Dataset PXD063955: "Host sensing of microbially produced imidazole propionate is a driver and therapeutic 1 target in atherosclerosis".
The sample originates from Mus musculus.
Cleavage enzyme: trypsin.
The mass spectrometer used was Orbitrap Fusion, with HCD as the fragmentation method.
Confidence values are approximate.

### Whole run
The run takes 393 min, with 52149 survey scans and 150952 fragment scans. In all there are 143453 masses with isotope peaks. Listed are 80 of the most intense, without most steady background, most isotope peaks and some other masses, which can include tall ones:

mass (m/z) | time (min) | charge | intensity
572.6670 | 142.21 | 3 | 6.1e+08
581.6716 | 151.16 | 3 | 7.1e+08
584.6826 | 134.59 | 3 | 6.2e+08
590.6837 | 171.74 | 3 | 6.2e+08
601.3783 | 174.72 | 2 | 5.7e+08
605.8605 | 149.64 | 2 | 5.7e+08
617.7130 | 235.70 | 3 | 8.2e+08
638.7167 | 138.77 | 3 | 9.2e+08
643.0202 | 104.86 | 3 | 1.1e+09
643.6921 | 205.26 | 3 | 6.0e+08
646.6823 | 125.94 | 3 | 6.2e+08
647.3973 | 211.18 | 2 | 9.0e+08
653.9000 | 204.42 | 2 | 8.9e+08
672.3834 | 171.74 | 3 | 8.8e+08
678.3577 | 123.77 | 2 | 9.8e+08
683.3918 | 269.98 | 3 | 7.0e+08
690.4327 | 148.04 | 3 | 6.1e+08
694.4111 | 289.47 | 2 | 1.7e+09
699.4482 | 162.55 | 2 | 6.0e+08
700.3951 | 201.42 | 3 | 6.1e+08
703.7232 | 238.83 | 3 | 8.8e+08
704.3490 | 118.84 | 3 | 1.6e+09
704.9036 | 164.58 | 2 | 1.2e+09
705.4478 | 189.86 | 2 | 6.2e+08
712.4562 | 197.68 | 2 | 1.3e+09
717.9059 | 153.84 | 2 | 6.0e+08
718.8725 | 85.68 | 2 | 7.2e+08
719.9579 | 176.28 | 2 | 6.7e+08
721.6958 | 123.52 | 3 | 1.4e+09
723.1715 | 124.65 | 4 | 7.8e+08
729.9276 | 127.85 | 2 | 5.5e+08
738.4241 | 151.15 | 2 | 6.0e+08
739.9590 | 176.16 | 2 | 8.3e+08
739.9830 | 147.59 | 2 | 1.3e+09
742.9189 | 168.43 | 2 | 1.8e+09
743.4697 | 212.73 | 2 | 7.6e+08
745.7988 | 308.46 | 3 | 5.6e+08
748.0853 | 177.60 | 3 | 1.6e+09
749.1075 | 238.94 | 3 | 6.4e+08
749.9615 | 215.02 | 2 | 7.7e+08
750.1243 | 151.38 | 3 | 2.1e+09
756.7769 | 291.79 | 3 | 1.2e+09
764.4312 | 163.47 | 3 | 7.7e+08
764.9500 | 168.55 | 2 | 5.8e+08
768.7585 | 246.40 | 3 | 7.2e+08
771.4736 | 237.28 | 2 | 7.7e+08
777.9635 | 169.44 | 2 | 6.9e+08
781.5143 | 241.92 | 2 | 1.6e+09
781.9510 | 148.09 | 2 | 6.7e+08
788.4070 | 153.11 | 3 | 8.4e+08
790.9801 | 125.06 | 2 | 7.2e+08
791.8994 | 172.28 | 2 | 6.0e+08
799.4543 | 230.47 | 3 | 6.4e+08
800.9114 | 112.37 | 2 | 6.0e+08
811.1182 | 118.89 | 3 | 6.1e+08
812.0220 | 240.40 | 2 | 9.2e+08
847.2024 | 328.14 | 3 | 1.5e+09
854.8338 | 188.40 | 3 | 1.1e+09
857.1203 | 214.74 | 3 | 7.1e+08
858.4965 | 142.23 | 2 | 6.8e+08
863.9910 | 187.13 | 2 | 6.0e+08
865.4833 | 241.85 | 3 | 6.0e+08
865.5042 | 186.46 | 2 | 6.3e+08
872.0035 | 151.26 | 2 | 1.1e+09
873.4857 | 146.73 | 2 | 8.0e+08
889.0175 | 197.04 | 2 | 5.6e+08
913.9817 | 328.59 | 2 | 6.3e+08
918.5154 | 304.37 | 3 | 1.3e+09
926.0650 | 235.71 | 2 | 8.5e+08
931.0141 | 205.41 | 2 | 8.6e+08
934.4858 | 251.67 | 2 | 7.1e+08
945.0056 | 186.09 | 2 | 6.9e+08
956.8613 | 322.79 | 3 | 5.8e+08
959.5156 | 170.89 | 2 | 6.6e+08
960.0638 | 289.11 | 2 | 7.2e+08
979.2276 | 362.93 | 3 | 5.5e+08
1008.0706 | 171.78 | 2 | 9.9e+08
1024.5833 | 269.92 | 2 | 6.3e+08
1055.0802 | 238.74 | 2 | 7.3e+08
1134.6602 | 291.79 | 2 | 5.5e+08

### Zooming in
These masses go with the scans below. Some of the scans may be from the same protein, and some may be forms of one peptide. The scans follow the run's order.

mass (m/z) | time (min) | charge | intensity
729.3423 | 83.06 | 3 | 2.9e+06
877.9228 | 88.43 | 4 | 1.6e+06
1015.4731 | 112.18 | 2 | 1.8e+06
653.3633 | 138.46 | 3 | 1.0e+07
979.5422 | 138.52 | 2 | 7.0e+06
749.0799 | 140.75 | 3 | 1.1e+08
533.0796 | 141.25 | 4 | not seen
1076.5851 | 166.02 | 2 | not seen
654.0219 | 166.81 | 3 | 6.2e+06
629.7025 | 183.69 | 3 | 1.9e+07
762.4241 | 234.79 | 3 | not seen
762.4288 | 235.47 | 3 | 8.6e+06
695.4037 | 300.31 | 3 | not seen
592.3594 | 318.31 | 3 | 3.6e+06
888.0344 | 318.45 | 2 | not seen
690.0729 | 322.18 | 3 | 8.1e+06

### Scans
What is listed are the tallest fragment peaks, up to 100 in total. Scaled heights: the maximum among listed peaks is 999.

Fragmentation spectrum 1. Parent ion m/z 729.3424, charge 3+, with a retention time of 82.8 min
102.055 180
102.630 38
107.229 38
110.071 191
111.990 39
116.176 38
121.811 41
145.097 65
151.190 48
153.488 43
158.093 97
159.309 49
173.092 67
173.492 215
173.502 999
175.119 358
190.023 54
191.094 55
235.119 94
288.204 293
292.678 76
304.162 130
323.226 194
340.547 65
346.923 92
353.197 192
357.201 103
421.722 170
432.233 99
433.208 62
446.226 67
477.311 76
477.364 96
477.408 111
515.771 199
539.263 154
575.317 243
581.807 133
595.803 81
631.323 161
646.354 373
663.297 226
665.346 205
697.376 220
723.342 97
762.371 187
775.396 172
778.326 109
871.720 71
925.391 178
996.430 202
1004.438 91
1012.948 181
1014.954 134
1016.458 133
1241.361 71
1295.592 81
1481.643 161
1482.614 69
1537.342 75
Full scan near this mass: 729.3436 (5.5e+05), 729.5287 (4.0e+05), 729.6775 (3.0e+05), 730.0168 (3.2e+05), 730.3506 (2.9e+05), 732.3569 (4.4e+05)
Fragment annotation: 175.119 [y_1] | 304.162 [y_2] | 433.208 [y_3] | 663.297 [y_5] | 778.326 [y_6] | 925.391 [y_7] | 996.430 [y_8] | 1295.592 [y_11] | 1481.643 [y_13] | 353.197 [b_3++] | 446.226 [b_5++] | 539.263 [b_7++] | 595.803 [b_8++] | 631.323 [b_9++] | 762.371 [b_11++] | 158.093 [y_1-NH3] | 723.342 [p-H2O+++] | 102.055 [imm E]
Candidate: [TMTpro]-REDGEEGIAFDTEEER
Posterior probability: 99%

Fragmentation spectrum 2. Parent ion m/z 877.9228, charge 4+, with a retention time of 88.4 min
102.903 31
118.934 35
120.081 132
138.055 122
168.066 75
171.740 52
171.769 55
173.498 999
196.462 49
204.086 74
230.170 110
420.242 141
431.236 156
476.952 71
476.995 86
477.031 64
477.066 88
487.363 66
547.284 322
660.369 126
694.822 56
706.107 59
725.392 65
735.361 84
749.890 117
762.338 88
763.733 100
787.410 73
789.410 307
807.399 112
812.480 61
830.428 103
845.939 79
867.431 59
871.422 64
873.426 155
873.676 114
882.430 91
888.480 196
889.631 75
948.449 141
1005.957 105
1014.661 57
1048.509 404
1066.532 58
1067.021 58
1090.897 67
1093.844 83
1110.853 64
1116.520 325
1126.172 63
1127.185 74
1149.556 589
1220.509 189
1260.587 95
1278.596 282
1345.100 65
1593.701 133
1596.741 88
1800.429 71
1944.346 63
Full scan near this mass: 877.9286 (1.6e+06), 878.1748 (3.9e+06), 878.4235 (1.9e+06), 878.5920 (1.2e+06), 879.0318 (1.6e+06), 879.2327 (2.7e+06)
Fragment annotation: 431.236 [y_4] | 762.338 [y_7] | 1220.509 [y_11] | 948.449 [y_14++] | 1005.957 [y_15++] | 882.430 [y_18+++] | 420.242 [b_1] | 735.361 [b_3] | 749.890 [b_7++] | 807.399 [b_8++] | 871.422 [b_9++] | 725.392 [b_10+++] | 763.733 [b_11+++] | 787.410 [b_12+++] | 830.428 [b_13+++] | 873.676 [p-NH3++++]
Candidate: [TMTpro]-DWEESK[TMTpro]DDQK[TMTpro]DAEEESEDQAGR
Posterior probability: 99%

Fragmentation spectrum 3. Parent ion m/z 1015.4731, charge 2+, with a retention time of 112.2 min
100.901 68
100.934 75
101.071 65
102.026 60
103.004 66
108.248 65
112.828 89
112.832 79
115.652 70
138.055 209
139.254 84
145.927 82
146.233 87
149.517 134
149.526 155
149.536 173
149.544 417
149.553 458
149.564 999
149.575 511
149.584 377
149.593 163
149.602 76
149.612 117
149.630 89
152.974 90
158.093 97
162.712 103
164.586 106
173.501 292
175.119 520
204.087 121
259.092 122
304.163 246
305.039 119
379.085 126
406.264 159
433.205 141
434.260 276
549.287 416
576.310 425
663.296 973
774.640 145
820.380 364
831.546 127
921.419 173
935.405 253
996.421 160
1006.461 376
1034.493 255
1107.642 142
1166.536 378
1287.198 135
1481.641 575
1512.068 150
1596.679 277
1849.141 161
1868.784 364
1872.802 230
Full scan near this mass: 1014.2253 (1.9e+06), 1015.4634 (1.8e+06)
Relative to scan 1, the neutral mass is about 156.07 Da lighter. The peaks in common include scan 1's y_1, y_2, y_3, y_5, y_8 and y_13.
Fragment annotation: 175.119 [y_1] | 304.163 [y_2] | 433.205 [y_3] | 663.296 [y_5] | 996.421 [y_8] | 1166.536 [y_10] | 1481.641 [y_13] | 1596.679 [y_14] | 434.260 [b_1] | 549.287 [b_2] | 921.419 [b_6] | 1034.493 [b_7] | 158.093 [y_1-NH3] | 406.264 [a_1] | 1006.461 [p-H2O++]
Candidate: [TMTpro]-EDGEEGIAFDTEEER
Posterior probability: 90%

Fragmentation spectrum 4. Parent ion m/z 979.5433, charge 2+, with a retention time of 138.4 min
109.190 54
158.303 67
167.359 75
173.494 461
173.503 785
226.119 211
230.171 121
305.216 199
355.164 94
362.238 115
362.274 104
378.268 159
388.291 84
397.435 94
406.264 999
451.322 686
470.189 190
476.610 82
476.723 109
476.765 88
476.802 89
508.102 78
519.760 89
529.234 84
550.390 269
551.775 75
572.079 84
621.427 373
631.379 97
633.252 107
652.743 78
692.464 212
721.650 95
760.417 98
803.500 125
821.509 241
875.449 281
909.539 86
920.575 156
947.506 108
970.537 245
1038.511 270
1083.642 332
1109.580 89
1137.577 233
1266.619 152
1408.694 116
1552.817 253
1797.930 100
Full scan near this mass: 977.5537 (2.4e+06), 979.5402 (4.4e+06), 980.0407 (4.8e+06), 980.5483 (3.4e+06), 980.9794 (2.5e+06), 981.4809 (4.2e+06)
Fragment annotation: 451.322 [y_1] | 550.390 [y_2] | 621.427 [y_3] | 692.464 [y_4] | 821.509 [y_5] | 920.575 [y_6] | 1083.642 [y_7] | 1552.817 [y_11] | 406.264 [b_1] | 631.379 [b_3] | 760.417 [b_4] | 875.449 [b_5] | 1038.511 [b_6] | 1137.577 [b_7] | 1266.619 [b_8] | 1408.694 [b_10] | 803.500 [y_5-H2O] | 378.268 [a_1] | 1109.580 [a_7] | 970.537 [p-H2O++] | 226.119 [int(PQ)] | 355.164 [int(PQE)] | 470.189 [int(PQED)] | 633.252 [int(PQEDY)] | 305.216 [whole tag]
Candidate: [TMTpro]-TPQEDYVEAAVK[TMTpro]
Posterior probability: 99%

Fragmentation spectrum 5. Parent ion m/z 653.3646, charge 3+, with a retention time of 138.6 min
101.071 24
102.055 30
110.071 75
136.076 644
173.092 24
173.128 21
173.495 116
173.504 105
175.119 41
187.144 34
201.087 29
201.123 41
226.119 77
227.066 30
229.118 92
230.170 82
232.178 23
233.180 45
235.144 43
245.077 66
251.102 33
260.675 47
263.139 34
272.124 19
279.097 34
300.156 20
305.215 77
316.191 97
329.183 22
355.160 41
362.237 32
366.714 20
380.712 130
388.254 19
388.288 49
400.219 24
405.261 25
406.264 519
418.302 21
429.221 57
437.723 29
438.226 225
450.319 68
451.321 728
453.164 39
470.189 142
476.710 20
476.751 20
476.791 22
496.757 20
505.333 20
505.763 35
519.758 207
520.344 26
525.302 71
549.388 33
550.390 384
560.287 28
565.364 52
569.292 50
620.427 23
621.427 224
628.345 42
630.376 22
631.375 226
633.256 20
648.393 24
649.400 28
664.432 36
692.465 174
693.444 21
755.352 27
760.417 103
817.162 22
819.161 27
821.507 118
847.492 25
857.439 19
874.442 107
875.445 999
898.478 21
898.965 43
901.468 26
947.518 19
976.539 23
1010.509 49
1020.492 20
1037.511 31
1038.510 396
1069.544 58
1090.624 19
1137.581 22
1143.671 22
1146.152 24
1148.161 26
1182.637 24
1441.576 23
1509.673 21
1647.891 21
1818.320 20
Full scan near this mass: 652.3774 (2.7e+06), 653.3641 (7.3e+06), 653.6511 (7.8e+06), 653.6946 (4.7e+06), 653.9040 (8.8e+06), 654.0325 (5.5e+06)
Same neutral mass as scan 4, at another charge and at about the same time. The peaks in common include that scan's b_5, b_6, b_7, y_1, y_2, y_3, y_4 and y_5.
Fragment annotation: 451.321 [y_1] | 550.390 [y_2] | 621.427 [y_3] | 692.465 [y_4] | 821.507 [y_5] | 406.264 [b_1] | 631.375 [b_3] | 760.417 [b_4] | 875.445 [b_5] | 1038.510 [b_6] | 1137.581 [b_7] | 857.439 [b_5-H2O] | 1020.492 [b_6-H2O] | 1010.509 [a_6] | 173.092 [int(EA-CO)] | 201.087 [int(EA)] | 201.123 [int(VE-CO)] | 226.119 [int(PQ)] | 227.066 [int(ED-H2O)] | 229.118 [int(VE)] | 235.144 [int(YV-CO)] | 245.077 [int(ED)] | 251.102 [int(DY-CO)] | 263.139 [int(YV)] | 272.124 [int(EAA)] | 279.097 [int(DY)] | 300.156 [int(VEA)] | 355.160 [int(PQE)] | 470.189 [int(PQED)] | 633.256 [int(PQEDY)] | 101.071 [imm Q] | 102.055 [imm E] | 136.076 [imm Y] | 305.215 [whole tag]
Candidate: [TMTpro]-TPQEDYVEAAVK[TMTpro]
Posterior probability: 99%

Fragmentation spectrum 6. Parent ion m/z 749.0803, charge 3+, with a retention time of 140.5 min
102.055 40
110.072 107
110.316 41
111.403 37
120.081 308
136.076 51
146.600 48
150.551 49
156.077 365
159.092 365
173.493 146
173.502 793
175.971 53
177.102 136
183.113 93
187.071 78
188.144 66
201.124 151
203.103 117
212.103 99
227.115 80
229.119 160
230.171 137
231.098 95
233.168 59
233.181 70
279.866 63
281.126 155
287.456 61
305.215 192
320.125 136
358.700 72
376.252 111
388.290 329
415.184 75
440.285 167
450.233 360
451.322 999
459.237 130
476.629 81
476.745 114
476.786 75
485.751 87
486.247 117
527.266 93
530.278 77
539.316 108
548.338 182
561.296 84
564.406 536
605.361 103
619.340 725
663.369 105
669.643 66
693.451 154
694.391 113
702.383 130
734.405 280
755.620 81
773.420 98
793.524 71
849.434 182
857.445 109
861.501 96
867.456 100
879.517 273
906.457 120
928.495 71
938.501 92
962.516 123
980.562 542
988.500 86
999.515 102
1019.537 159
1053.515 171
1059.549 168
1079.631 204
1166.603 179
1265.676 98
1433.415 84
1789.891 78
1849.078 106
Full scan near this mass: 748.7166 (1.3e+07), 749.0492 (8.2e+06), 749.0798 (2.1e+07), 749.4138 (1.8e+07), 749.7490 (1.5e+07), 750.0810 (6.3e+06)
Fragment annotation: 451.322 [y_1] | 564.406 [y_2] | 693.451 [y_3] | 1079.631 [y_6] | 857.445 [y_11++] | 1019.537 [b_6] | 1166.603 [b_7] | 102.055 [imm E] | 305.215 [whole tag]
Candidate: [TMTpro]-QVDIMQM[Oxidation]C[Carbamidomethyl]IIELK[TMTpro]
Posterior probability: 20%
Also possible: [TMTpro]-QVDIM[Oxidation]QMC[Carbamidomethyl]IIELK[TMTpro] (15%)

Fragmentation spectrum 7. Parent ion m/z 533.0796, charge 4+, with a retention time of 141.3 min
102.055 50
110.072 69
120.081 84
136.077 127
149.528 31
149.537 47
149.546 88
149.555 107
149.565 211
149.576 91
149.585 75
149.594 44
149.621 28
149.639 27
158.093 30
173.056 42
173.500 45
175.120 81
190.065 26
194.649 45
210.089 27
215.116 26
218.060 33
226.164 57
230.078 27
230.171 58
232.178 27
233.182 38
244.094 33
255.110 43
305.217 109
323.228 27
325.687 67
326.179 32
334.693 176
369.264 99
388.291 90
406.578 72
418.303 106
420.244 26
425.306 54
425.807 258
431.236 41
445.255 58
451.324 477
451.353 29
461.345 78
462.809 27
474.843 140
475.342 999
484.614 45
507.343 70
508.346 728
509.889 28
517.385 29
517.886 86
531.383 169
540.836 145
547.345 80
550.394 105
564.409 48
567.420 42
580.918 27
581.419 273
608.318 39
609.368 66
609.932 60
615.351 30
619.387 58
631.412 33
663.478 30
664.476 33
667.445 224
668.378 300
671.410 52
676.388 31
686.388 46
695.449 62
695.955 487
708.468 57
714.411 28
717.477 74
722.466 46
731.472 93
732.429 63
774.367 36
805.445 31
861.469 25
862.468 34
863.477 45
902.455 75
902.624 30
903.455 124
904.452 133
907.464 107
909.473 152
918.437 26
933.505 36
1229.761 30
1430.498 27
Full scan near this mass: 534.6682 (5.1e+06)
Fragment annotation: 451.324 [y_1] | 226.164 [y_1++] | 508.346 [y_2] | 668.378 [y_3] | 334.693 [y_3++] | 369.264 [b_1++] | 425.807 [b_2++] | 475.342 [b_3++] | 581.419 [b_5++] | 609.932 [b_6++] | 667.445 [b_7++] | 695.955 [b_8++] | 731.472 [b_9++] | 326.179 [y_3-NH3++] | 722.466 [b_9-H2O++] | 173.056 [int(GD)] | 190.065 [int(C[Carbamidomethyl]G-CO)] | 218.060 [int(C[Carbamidomethyl]G)] | 230.078 [int(GDG)] | 244.094 [int(DGA)] | 305.217 [whole tag]
Candidate: [TMTpro]-K[TMTpro]LVIVGDGAC[Carbamidomethyl]GK[TMTpro]
Posterior probability: 99%

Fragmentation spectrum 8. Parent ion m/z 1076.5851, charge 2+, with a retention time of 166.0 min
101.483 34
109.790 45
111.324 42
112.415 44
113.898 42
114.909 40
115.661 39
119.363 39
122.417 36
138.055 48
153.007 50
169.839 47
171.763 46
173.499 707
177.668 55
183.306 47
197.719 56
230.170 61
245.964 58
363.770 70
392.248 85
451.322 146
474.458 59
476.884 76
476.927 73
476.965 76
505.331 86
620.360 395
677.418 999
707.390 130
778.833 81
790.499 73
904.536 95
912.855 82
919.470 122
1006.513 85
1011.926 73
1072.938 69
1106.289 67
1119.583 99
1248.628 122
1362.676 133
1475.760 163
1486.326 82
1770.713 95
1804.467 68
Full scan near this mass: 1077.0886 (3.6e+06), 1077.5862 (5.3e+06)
Fragment annotation: 451.322 [y_1] | 677.418 [y_3] | 790.499 [y_4] | 904.536 [y_5] | 392.248 [b_1] | 505.331 [b_2] | 620.360 [b_3] | 707.390 [b_4] | 919.470 [b_6] | 1006.513 [b_7] | 1119.583 [b_8] | 1248.628 [b_9] | 1362.676 [b_10] | 1475.760 [b_11]
Candidate: [TMTpro]-SIDSPDSLENIPEK[TMTpro]
Posterior probability: 99%

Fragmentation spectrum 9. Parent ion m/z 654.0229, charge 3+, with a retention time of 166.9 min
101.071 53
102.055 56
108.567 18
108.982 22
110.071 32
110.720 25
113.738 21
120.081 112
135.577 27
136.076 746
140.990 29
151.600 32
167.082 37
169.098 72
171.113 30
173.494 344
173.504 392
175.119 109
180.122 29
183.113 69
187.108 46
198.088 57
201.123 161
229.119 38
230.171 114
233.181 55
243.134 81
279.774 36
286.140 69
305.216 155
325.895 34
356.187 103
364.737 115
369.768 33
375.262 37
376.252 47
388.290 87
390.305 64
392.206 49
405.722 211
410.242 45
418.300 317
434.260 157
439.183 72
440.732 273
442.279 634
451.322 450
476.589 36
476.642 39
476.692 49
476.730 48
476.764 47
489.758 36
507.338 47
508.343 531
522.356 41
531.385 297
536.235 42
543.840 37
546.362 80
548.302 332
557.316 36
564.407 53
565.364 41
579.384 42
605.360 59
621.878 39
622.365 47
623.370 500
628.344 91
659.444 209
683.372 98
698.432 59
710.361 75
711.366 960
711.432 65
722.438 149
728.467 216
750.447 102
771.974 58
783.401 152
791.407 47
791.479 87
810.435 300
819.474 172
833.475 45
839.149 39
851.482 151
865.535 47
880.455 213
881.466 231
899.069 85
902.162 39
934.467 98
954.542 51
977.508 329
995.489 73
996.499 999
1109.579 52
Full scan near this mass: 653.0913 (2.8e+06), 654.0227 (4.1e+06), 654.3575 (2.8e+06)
Fragment annotation: 451.322 [y_1] | 508.343 [y_2] | 623.370 [y_3] | 722.438 [y_4] | 851.482 [y_5] | 434.260 [b_1] | 548.302 [b_2] | 711.366 [b_3] | 810.435 [b_4] | 881.466 [b_5] | 996.499 [b_6] | 1109.579 [b_7] | 605.360 [y_3-H2O] | 833.475 [y_5-H2O] | 683.372 [a_3] | 171.113 [int(VA)] | 201.123 [int(DI-CO)] | 229.119 [int(DI)] | 243.134 [int(IE)] | 286.140 [int(VAD)] | 102.055 [imm E] | 136.076 [imm Y] | 305.216 [whole tag]
Candidate: [TMTpro]-ENYVADIEVDGK[TMTpro]
Posterior probability: 99%

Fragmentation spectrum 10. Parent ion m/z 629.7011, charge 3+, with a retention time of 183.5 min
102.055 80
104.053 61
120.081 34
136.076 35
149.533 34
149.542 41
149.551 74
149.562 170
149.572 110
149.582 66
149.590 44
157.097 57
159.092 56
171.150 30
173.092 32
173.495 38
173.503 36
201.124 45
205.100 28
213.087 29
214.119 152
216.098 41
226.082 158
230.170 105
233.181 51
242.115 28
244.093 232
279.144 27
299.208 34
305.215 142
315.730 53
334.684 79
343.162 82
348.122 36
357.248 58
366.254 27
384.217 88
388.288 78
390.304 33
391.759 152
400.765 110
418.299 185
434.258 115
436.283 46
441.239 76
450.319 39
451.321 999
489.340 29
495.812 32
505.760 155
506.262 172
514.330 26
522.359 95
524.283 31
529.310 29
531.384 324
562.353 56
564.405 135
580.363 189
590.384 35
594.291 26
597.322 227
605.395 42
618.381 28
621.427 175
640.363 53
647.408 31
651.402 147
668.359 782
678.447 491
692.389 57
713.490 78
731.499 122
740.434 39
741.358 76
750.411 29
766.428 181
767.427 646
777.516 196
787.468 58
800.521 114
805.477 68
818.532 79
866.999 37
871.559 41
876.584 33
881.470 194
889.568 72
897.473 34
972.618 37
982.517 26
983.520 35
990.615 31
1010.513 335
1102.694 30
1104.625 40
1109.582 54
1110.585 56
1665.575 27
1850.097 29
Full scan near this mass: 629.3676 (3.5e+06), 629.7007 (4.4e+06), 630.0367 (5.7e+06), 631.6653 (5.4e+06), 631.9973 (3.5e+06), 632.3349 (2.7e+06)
Fragment annotation: 451.321 [y_1] | 580.363 [y_2] | 651.402 [y_3] | 766.428 [y_4] | 897.473 [y_5] | 418.299 [b_1] | 531.384 [b_2] | 731.499 [b_4] | 818.532 [b_5] | 889.568 [b_6] | 990.615 [b_7] | 562.353 [y_2-H2O] | 713.490 [b_4-H2O] | 800.521 [b_5-H2O] | 871.559 [b_6-H2O] | 390.304 [a_1] | 348.122 [int(TMD)] | 102.055 [imm E] | 104.053 [imm M] | 305.215 [whole tag]
Candidate: [TMTpro]-LIVTSATMDAEK[TMTpro]
Posterior probability: 90%
Likely interfering peptide: [TMTpro]-EYAVNEVVGGIK[TMTpro]/3 at m/z 629.37, with 564.405 [y_2] | 597.322 [b_2] | 621.427 [y_3] | 668.359 [b_3] | 678.447 [y_4] | 767.427 [b_4] | 777.516 [y_5] | 876.584 [y_6] | 881.470 [b_5] | 1010.513 [b_6] | 1109.582 [b_7]

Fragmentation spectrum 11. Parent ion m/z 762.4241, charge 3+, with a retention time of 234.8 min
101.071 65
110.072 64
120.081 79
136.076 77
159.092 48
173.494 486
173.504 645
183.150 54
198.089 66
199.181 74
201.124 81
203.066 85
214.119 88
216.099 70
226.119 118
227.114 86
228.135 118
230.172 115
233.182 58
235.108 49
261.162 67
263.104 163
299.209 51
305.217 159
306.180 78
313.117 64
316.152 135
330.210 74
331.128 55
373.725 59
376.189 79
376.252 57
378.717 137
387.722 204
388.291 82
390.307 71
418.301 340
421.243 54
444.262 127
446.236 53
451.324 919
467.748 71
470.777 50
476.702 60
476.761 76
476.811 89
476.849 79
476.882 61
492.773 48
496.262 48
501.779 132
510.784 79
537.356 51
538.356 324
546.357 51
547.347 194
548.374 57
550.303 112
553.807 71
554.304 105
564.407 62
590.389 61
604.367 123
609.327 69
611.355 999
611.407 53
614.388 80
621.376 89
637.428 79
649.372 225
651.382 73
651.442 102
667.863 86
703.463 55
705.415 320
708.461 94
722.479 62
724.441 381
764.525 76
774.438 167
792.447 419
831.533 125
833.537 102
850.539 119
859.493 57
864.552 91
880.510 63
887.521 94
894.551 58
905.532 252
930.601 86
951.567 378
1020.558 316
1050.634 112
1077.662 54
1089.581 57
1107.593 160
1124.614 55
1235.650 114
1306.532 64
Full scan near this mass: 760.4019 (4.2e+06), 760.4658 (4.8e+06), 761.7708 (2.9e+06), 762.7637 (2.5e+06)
Fragment annotation: 451.324 [y_1] | 611.355 [y_2] | 306.180 [y_2++] | 724.441 [y_3] | 894.551 [y_5] | 951.567 [y_6] | 1050.634 [y_7] | 418.301 [b_1] | 547.347 [b_2] | 604.367 [b_3] | 705.415 [b_4] | 792.447 [b_5] | 905.532 [b_6] | 1020.558 [b_7] | 1107.593 [b_8] | 1235.650 [b_9] | 774.438 [b_5-H2O] | 887.521 [b_6-H2O] | 1089.581 [b_8-H2O] | 390.307 [a_1] | 198.089 [int(SQ-H2O)] | 201.124 [int(SL)] | 203.066 [int(DS)] | 214.119 [int(VGG)] | 216.099 [int(SQ)] | 228.135 [int(QV)] | 313.117 [int(DSQ-H2O)] | 316.152 [int(SLD)] | 331.128 [int(DSQ)] | 101.071 [imm Q] | 305.217 [whole tag]
Candidate: [TMTpro]-LEGTSLDSQVGGLIC[Carbamidomethyl]K[TMTpro]
Posterior probability: 90%

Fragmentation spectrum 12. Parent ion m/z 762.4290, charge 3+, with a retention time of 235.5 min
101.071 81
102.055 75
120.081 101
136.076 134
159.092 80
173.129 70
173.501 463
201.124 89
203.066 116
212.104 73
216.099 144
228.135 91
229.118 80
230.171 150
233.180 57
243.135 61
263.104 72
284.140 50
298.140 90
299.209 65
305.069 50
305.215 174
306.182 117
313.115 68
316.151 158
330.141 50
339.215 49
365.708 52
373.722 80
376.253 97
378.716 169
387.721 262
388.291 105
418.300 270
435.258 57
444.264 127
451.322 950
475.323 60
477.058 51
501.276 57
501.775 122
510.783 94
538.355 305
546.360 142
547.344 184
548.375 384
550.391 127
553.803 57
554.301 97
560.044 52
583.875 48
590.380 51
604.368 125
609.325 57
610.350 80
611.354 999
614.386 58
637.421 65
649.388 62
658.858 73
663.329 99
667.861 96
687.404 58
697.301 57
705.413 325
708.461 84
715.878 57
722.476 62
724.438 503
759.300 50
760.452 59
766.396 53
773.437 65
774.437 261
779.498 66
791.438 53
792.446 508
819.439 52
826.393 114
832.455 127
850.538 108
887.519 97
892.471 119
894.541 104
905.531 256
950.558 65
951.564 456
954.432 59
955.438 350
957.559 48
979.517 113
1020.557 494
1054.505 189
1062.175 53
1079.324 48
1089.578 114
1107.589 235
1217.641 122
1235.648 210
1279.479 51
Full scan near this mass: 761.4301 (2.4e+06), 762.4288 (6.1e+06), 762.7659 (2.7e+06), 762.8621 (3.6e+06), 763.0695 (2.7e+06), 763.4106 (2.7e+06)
The same precursor as scan 11. Shared peaks include scan 11's b_8, b_9, y_1, y_2, y_2++, y_3, y_5 and y_6.
Fragment annotation: 451.322 [y_1] | 611.354 [y_2] | 306.182 [y_2++] | 724.438 [y_3] | 894.541 [y_5] | 951.564 [y_6] | 418.300 [b_1] | 547.344 [b_2] | 604.368 [b_3] | 705.413 [b_4] | 792.446 [b_5] | 905.531 [b_6] | 1020.557 [b_7] | 1107.589 [b_8] | 1235.648 [b_9] | 832.455 [y_13-H2O++] | 687.404 [b_4-H2O] | 774.437 [b_5-H2O] | 887.519 [b_6-H2O] | 1089.578 [b_8-H2O] | 1217.641 [b_9-H2O] | 173.129 [int(SL-CO)] | 201.124 [int(SL)] | 203.066 [int(DS)] | 216.099 [int(SQ)] | 228.135 [int(QV)] | 229.118 [int(LD)] | 298.140 [int(SLD-H2O)] | 316.151 [int(SLD)] | 101.071 [imm Q] | 102.055 [imm E] | 305.215 [whole tag]
Candidate: [TMTpro]-LEGTSLDSQVGGLIC[Carbamidomethyl]K[TMTpro]
Posterior probability: 99%

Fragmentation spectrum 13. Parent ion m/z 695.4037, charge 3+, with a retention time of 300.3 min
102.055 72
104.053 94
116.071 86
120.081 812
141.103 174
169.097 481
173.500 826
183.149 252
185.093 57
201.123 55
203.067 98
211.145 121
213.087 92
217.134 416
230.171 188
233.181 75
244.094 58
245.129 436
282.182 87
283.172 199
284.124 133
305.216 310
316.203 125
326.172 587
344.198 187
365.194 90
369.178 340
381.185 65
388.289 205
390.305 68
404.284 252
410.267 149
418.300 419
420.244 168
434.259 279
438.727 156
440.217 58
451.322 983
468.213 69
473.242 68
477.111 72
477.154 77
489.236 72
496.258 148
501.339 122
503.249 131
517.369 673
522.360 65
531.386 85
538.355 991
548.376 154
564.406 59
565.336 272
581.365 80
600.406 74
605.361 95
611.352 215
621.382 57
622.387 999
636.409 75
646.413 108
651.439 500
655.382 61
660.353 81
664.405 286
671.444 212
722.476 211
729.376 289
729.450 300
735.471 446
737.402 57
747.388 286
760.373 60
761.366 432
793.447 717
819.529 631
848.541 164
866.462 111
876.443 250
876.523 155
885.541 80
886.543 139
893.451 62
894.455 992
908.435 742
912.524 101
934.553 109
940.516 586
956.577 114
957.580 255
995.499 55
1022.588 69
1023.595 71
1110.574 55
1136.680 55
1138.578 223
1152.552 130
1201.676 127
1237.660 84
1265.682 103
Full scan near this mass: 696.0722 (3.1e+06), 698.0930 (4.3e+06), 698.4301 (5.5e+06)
Fragment annotation: 451.322 [y_1] | 538.355 [y_2] | 651.439 [y_3] | 722.476 [y_4] | 819.529 [y_5] | 410.267 [y_5++] | 934.553 [y_6] | 418.300 [b_1] | 565.336 [b_2] | 664.405 [b_3] | 793.447 [b_4] | 940.516 [b_5] | 1265.682 [b_8] | 501.339 [b_2-CH4SO] | 600.406 [b_3-CH4SO] | 729.450 [b_4-CH4SO] | 876.523 [b_5-CH4SO] | 1201.676 [b_8-CH4SO] | 390.305 [a_1] | 636.409 [a_3] | 912.524 [a_5] | 282.182 [int(PAL)] | 284.124 [int(DPA)] | 326.172 [int(PLD)] | 473.242 [int(VEFP)] | 102.055 [imm E] | 104.053 [imm M] | 120.081 [imm F] | 305.216 [whole tag]
Candidate: [TMTpro]-LM[Oxidation]VEFPLDPALSK[TMTpro]
Posterior probability: 99%
Likely interfering peptide: [TMTpro]-EPESFPFVILGNK[TMTpro]/3 at m/z 695.73, with 622.387 [y_3] | 660.353 [b_3] | 735.471 [y_4] | 747.388 [b_4] | 894.455 [b_5] | 1138.578 [b_7]

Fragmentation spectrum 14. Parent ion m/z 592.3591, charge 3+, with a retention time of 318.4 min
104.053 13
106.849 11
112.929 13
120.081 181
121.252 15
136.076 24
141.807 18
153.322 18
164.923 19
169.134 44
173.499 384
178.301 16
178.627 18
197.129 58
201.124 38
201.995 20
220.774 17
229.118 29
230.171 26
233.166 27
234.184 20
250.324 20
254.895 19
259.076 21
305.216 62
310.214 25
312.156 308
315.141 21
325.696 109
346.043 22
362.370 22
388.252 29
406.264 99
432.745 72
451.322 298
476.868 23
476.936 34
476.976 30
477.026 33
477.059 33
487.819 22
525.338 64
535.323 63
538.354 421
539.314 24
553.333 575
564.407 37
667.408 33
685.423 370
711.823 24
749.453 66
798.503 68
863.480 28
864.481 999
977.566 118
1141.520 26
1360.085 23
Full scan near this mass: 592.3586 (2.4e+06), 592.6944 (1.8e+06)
Fragment annotation: 451.322 [y_1] | 538.354 [y_2] | 685.423 [y_3] | 798.503 [y_4] | 406.264 [b_1] | 553.333 [b_2] | 749.453 [b_4] | 864.481 [b_5] | 977.566 [b_6] | 667.408 [y_3-H2O] | 535.323 [b_2-H2O] | 525.338 [a_2] | 169.134 [int(PV-CO)] | 197.129 [int(PV)] | 201.124 [int(DI-CO)] | 229.118 [int(DI)] | 312.156 [int(PVD)] | 120.081 [imm F] | 305.216 [whole tag]
Candidate: [TMTpro]-TFPVDILFSK[TMTpro]
Posterior probability: 99%

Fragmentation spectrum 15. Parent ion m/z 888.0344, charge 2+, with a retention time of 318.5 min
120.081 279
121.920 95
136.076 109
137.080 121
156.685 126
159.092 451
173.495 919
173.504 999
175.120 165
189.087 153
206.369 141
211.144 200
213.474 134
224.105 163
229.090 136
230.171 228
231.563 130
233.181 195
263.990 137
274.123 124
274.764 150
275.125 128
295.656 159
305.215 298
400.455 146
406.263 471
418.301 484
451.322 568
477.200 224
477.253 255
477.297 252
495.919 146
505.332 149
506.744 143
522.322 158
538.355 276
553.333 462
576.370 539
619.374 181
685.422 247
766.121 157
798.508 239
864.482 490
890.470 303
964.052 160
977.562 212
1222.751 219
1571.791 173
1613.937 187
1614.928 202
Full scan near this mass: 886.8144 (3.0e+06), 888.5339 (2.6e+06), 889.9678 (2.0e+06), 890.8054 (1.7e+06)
Same neutral mass as scan 14, at another charge and at about the same time. Shared peaks include scan 14's b_1, b_2, b_5, b_6, y_1, y_2, y_3 and y_4.
Fragment annotation: 451.322 [y_1] | 538.355 [y_2] | 685.422 [y_3] | 798.508 [y_4] | 1222.751 [y_8] | 406.263 [b_1] | 553.333 [b_2] | 864.482 [b_5] | 977.562 [b_6] | 120.081 [imm F] | 305.215 [whole tag]
Candidate: [TMTpro]-TFPVDILFSK[TMTpro]
Posterior probability: 99%

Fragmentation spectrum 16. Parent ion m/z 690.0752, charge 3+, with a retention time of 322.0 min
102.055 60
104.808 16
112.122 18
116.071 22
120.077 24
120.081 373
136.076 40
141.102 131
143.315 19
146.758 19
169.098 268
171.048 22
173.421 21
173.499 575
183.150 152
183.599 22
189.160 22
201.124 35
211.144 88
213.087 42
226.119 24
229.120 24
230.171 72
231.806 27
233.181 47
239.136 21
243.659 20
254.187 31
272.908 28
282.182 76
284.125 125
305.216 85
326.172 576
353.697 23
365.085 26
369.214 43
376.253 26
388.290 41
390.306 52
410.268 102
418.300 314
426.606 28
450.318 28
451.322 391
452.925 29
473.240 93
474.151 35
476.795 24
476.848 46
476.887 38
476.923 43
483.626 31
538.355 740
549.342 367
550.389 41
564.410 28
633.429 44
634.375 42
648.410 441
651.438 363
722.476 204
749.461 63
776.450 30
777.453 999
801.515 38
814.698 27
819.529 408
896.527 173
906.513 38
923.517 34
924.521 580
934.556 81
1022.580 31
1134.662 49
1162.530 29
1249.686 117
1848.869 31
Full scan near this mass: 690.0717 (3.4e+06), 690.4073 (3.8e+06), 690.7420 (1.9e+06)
Relative to scan 13, the neutral mass is about 15.99 Da lighter. The peaks in common include scan 13's b_1, y_1, y_2, y_3, y_4, y_5, y_5++ and y_6. Moved by the same mass: scan 13's b_2 to 549.342, b_3 to 648.410, b_4 to 777.453, b_5 to 924.521, b_8 to 1249.686.
Fragment annotation: 451.322 [y_1] | 538.355 [y_2] | 651.438 [y_3] | 722.476 [y_4] | 819.529 [y_5] | 410.268 [y_5++] | 934.556 [y_6] | 418.300 [b_1] | 549.342 [b_2] | 648.410 [b_3] | 777.453 [b_4] | 924.521 [b_5] | 1134.662 [b_7] | 1249.686 [b_8] | 633.429 [y_3-H2O] | 801.515 [y_5-H2O] | 906.513 [b_5-H2O] | 390.306 [a_1] | 749.461 [a_4] | 896.527 [a_5] | 141.102 [int(PA-CO)] | 169.098 [int(PA)] | 183.150 [int(PL-CO)] | 201.124 [int(LS)] | 211.144 [int(PL)] | 213.087 [int(DP)] | 229.120 [int(VE)] | 282.182 [int(PAL)] | 284.125 [int(DPA)] | 326.172 [int(PLD)] | 369.214 [int(PALS)] | 473.240 [int(VEFP)] | 102.055 [imm E] | 120.081 [imm F] | 305.216 [whole tag]
Candidate: [TMTpro]-LMVEFPLDPALSK[TMTpro]
Posterior probability: 99%

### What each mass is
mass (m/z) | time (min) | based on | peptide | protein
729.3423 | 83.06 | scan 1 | [TMTpro]-REDGEEGIAFDTEEER | Dhx38
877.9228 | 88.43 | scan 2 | [TMTpro]-DWEESK[TMTpro]DDQK[TMTpro]DAEEESEDQAGR | Dhx38
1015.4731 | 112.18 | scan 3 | [TMTpro]-EDGEEGIAFDTEEER | Dhx38
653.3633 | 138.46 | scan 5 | [TMTpro]-TPQEDYVEAAVK[TMTpro] | Dhx38
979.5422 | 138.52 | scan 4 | [TMTpro]-TPQEDYVEAAVK[TMTpro] | Dhx38
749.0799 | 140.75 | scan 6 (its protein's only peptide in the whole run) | [TMTpro]-QVDIMQM[Oxidation]C[Carbamidomethyl]IIELK[TMTpro] (only a guess) | Eef2k, if the peptide is right (rests on one peptide)
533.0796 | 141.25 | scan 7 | [TMTpro]-K[TMTpro]LVIVGDGAC[Carbamidomethyl]GK[TMTpro] | Rhoa (or a close relative)
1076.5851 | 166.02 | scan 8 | [TMTpro]-SIDSPDSLENIPEK[TMTpro] | Rhoa (or a close relative)
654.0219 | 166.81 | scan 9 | [TMTpro]-ENYVADIEVDGK[TMTpro] | Rhoa (or a close relative)
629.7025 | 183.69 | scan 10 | [TMTpro]-LIVTSATMDAEK[TMTpro] | Dhx38
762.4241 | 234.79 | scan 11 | [TMTpro]-LEGTSLDSQVGGLIC[Carbamidomethyl]K[TMTpro] | Dhx38
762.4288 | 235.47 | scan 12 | [TMTpro]-LEGTSLDSQVGGLIC[Carbamidomethyl]K[TMTpro] | Dhx38
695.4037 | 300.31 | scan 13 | [TMTpro]-LM[Oxidation]VEFPLDPALSK[TMTpro] | Dhx38
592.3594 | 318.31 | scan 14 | [TMTpro]-TFPVDILFSK[TMTpro] | Dhx38
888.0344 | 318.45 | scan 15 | [TMTpro]-TFPVDILFSK[TMTpro] | Dhx38
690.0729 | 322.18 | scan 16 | [TMTpro]-LMVEFPLDPALSK[TMTpro] | Dhx38

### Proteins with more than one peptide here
- Scans 1, 2, 3, 4, 5, 10, 11, 12, 13, 14, 15 and 16: 8 peptides of Pre-mRNA-splicing factor ATP-dependent RNA helicase PRP16 (Dhx38, Q80X98). These scans cover residues 13-28, 81-102, 298-313, 681-692, 709-730 and 946-958 of its 1228 residues.
- Scans 7, 8 and 9: 3 peptides of Transforming protein RhoA (Rhoa, Q9QUI0). These scans cover residues 7-18, 40-51 and 85-98 of its 193 residues. Each could also come from a close relative.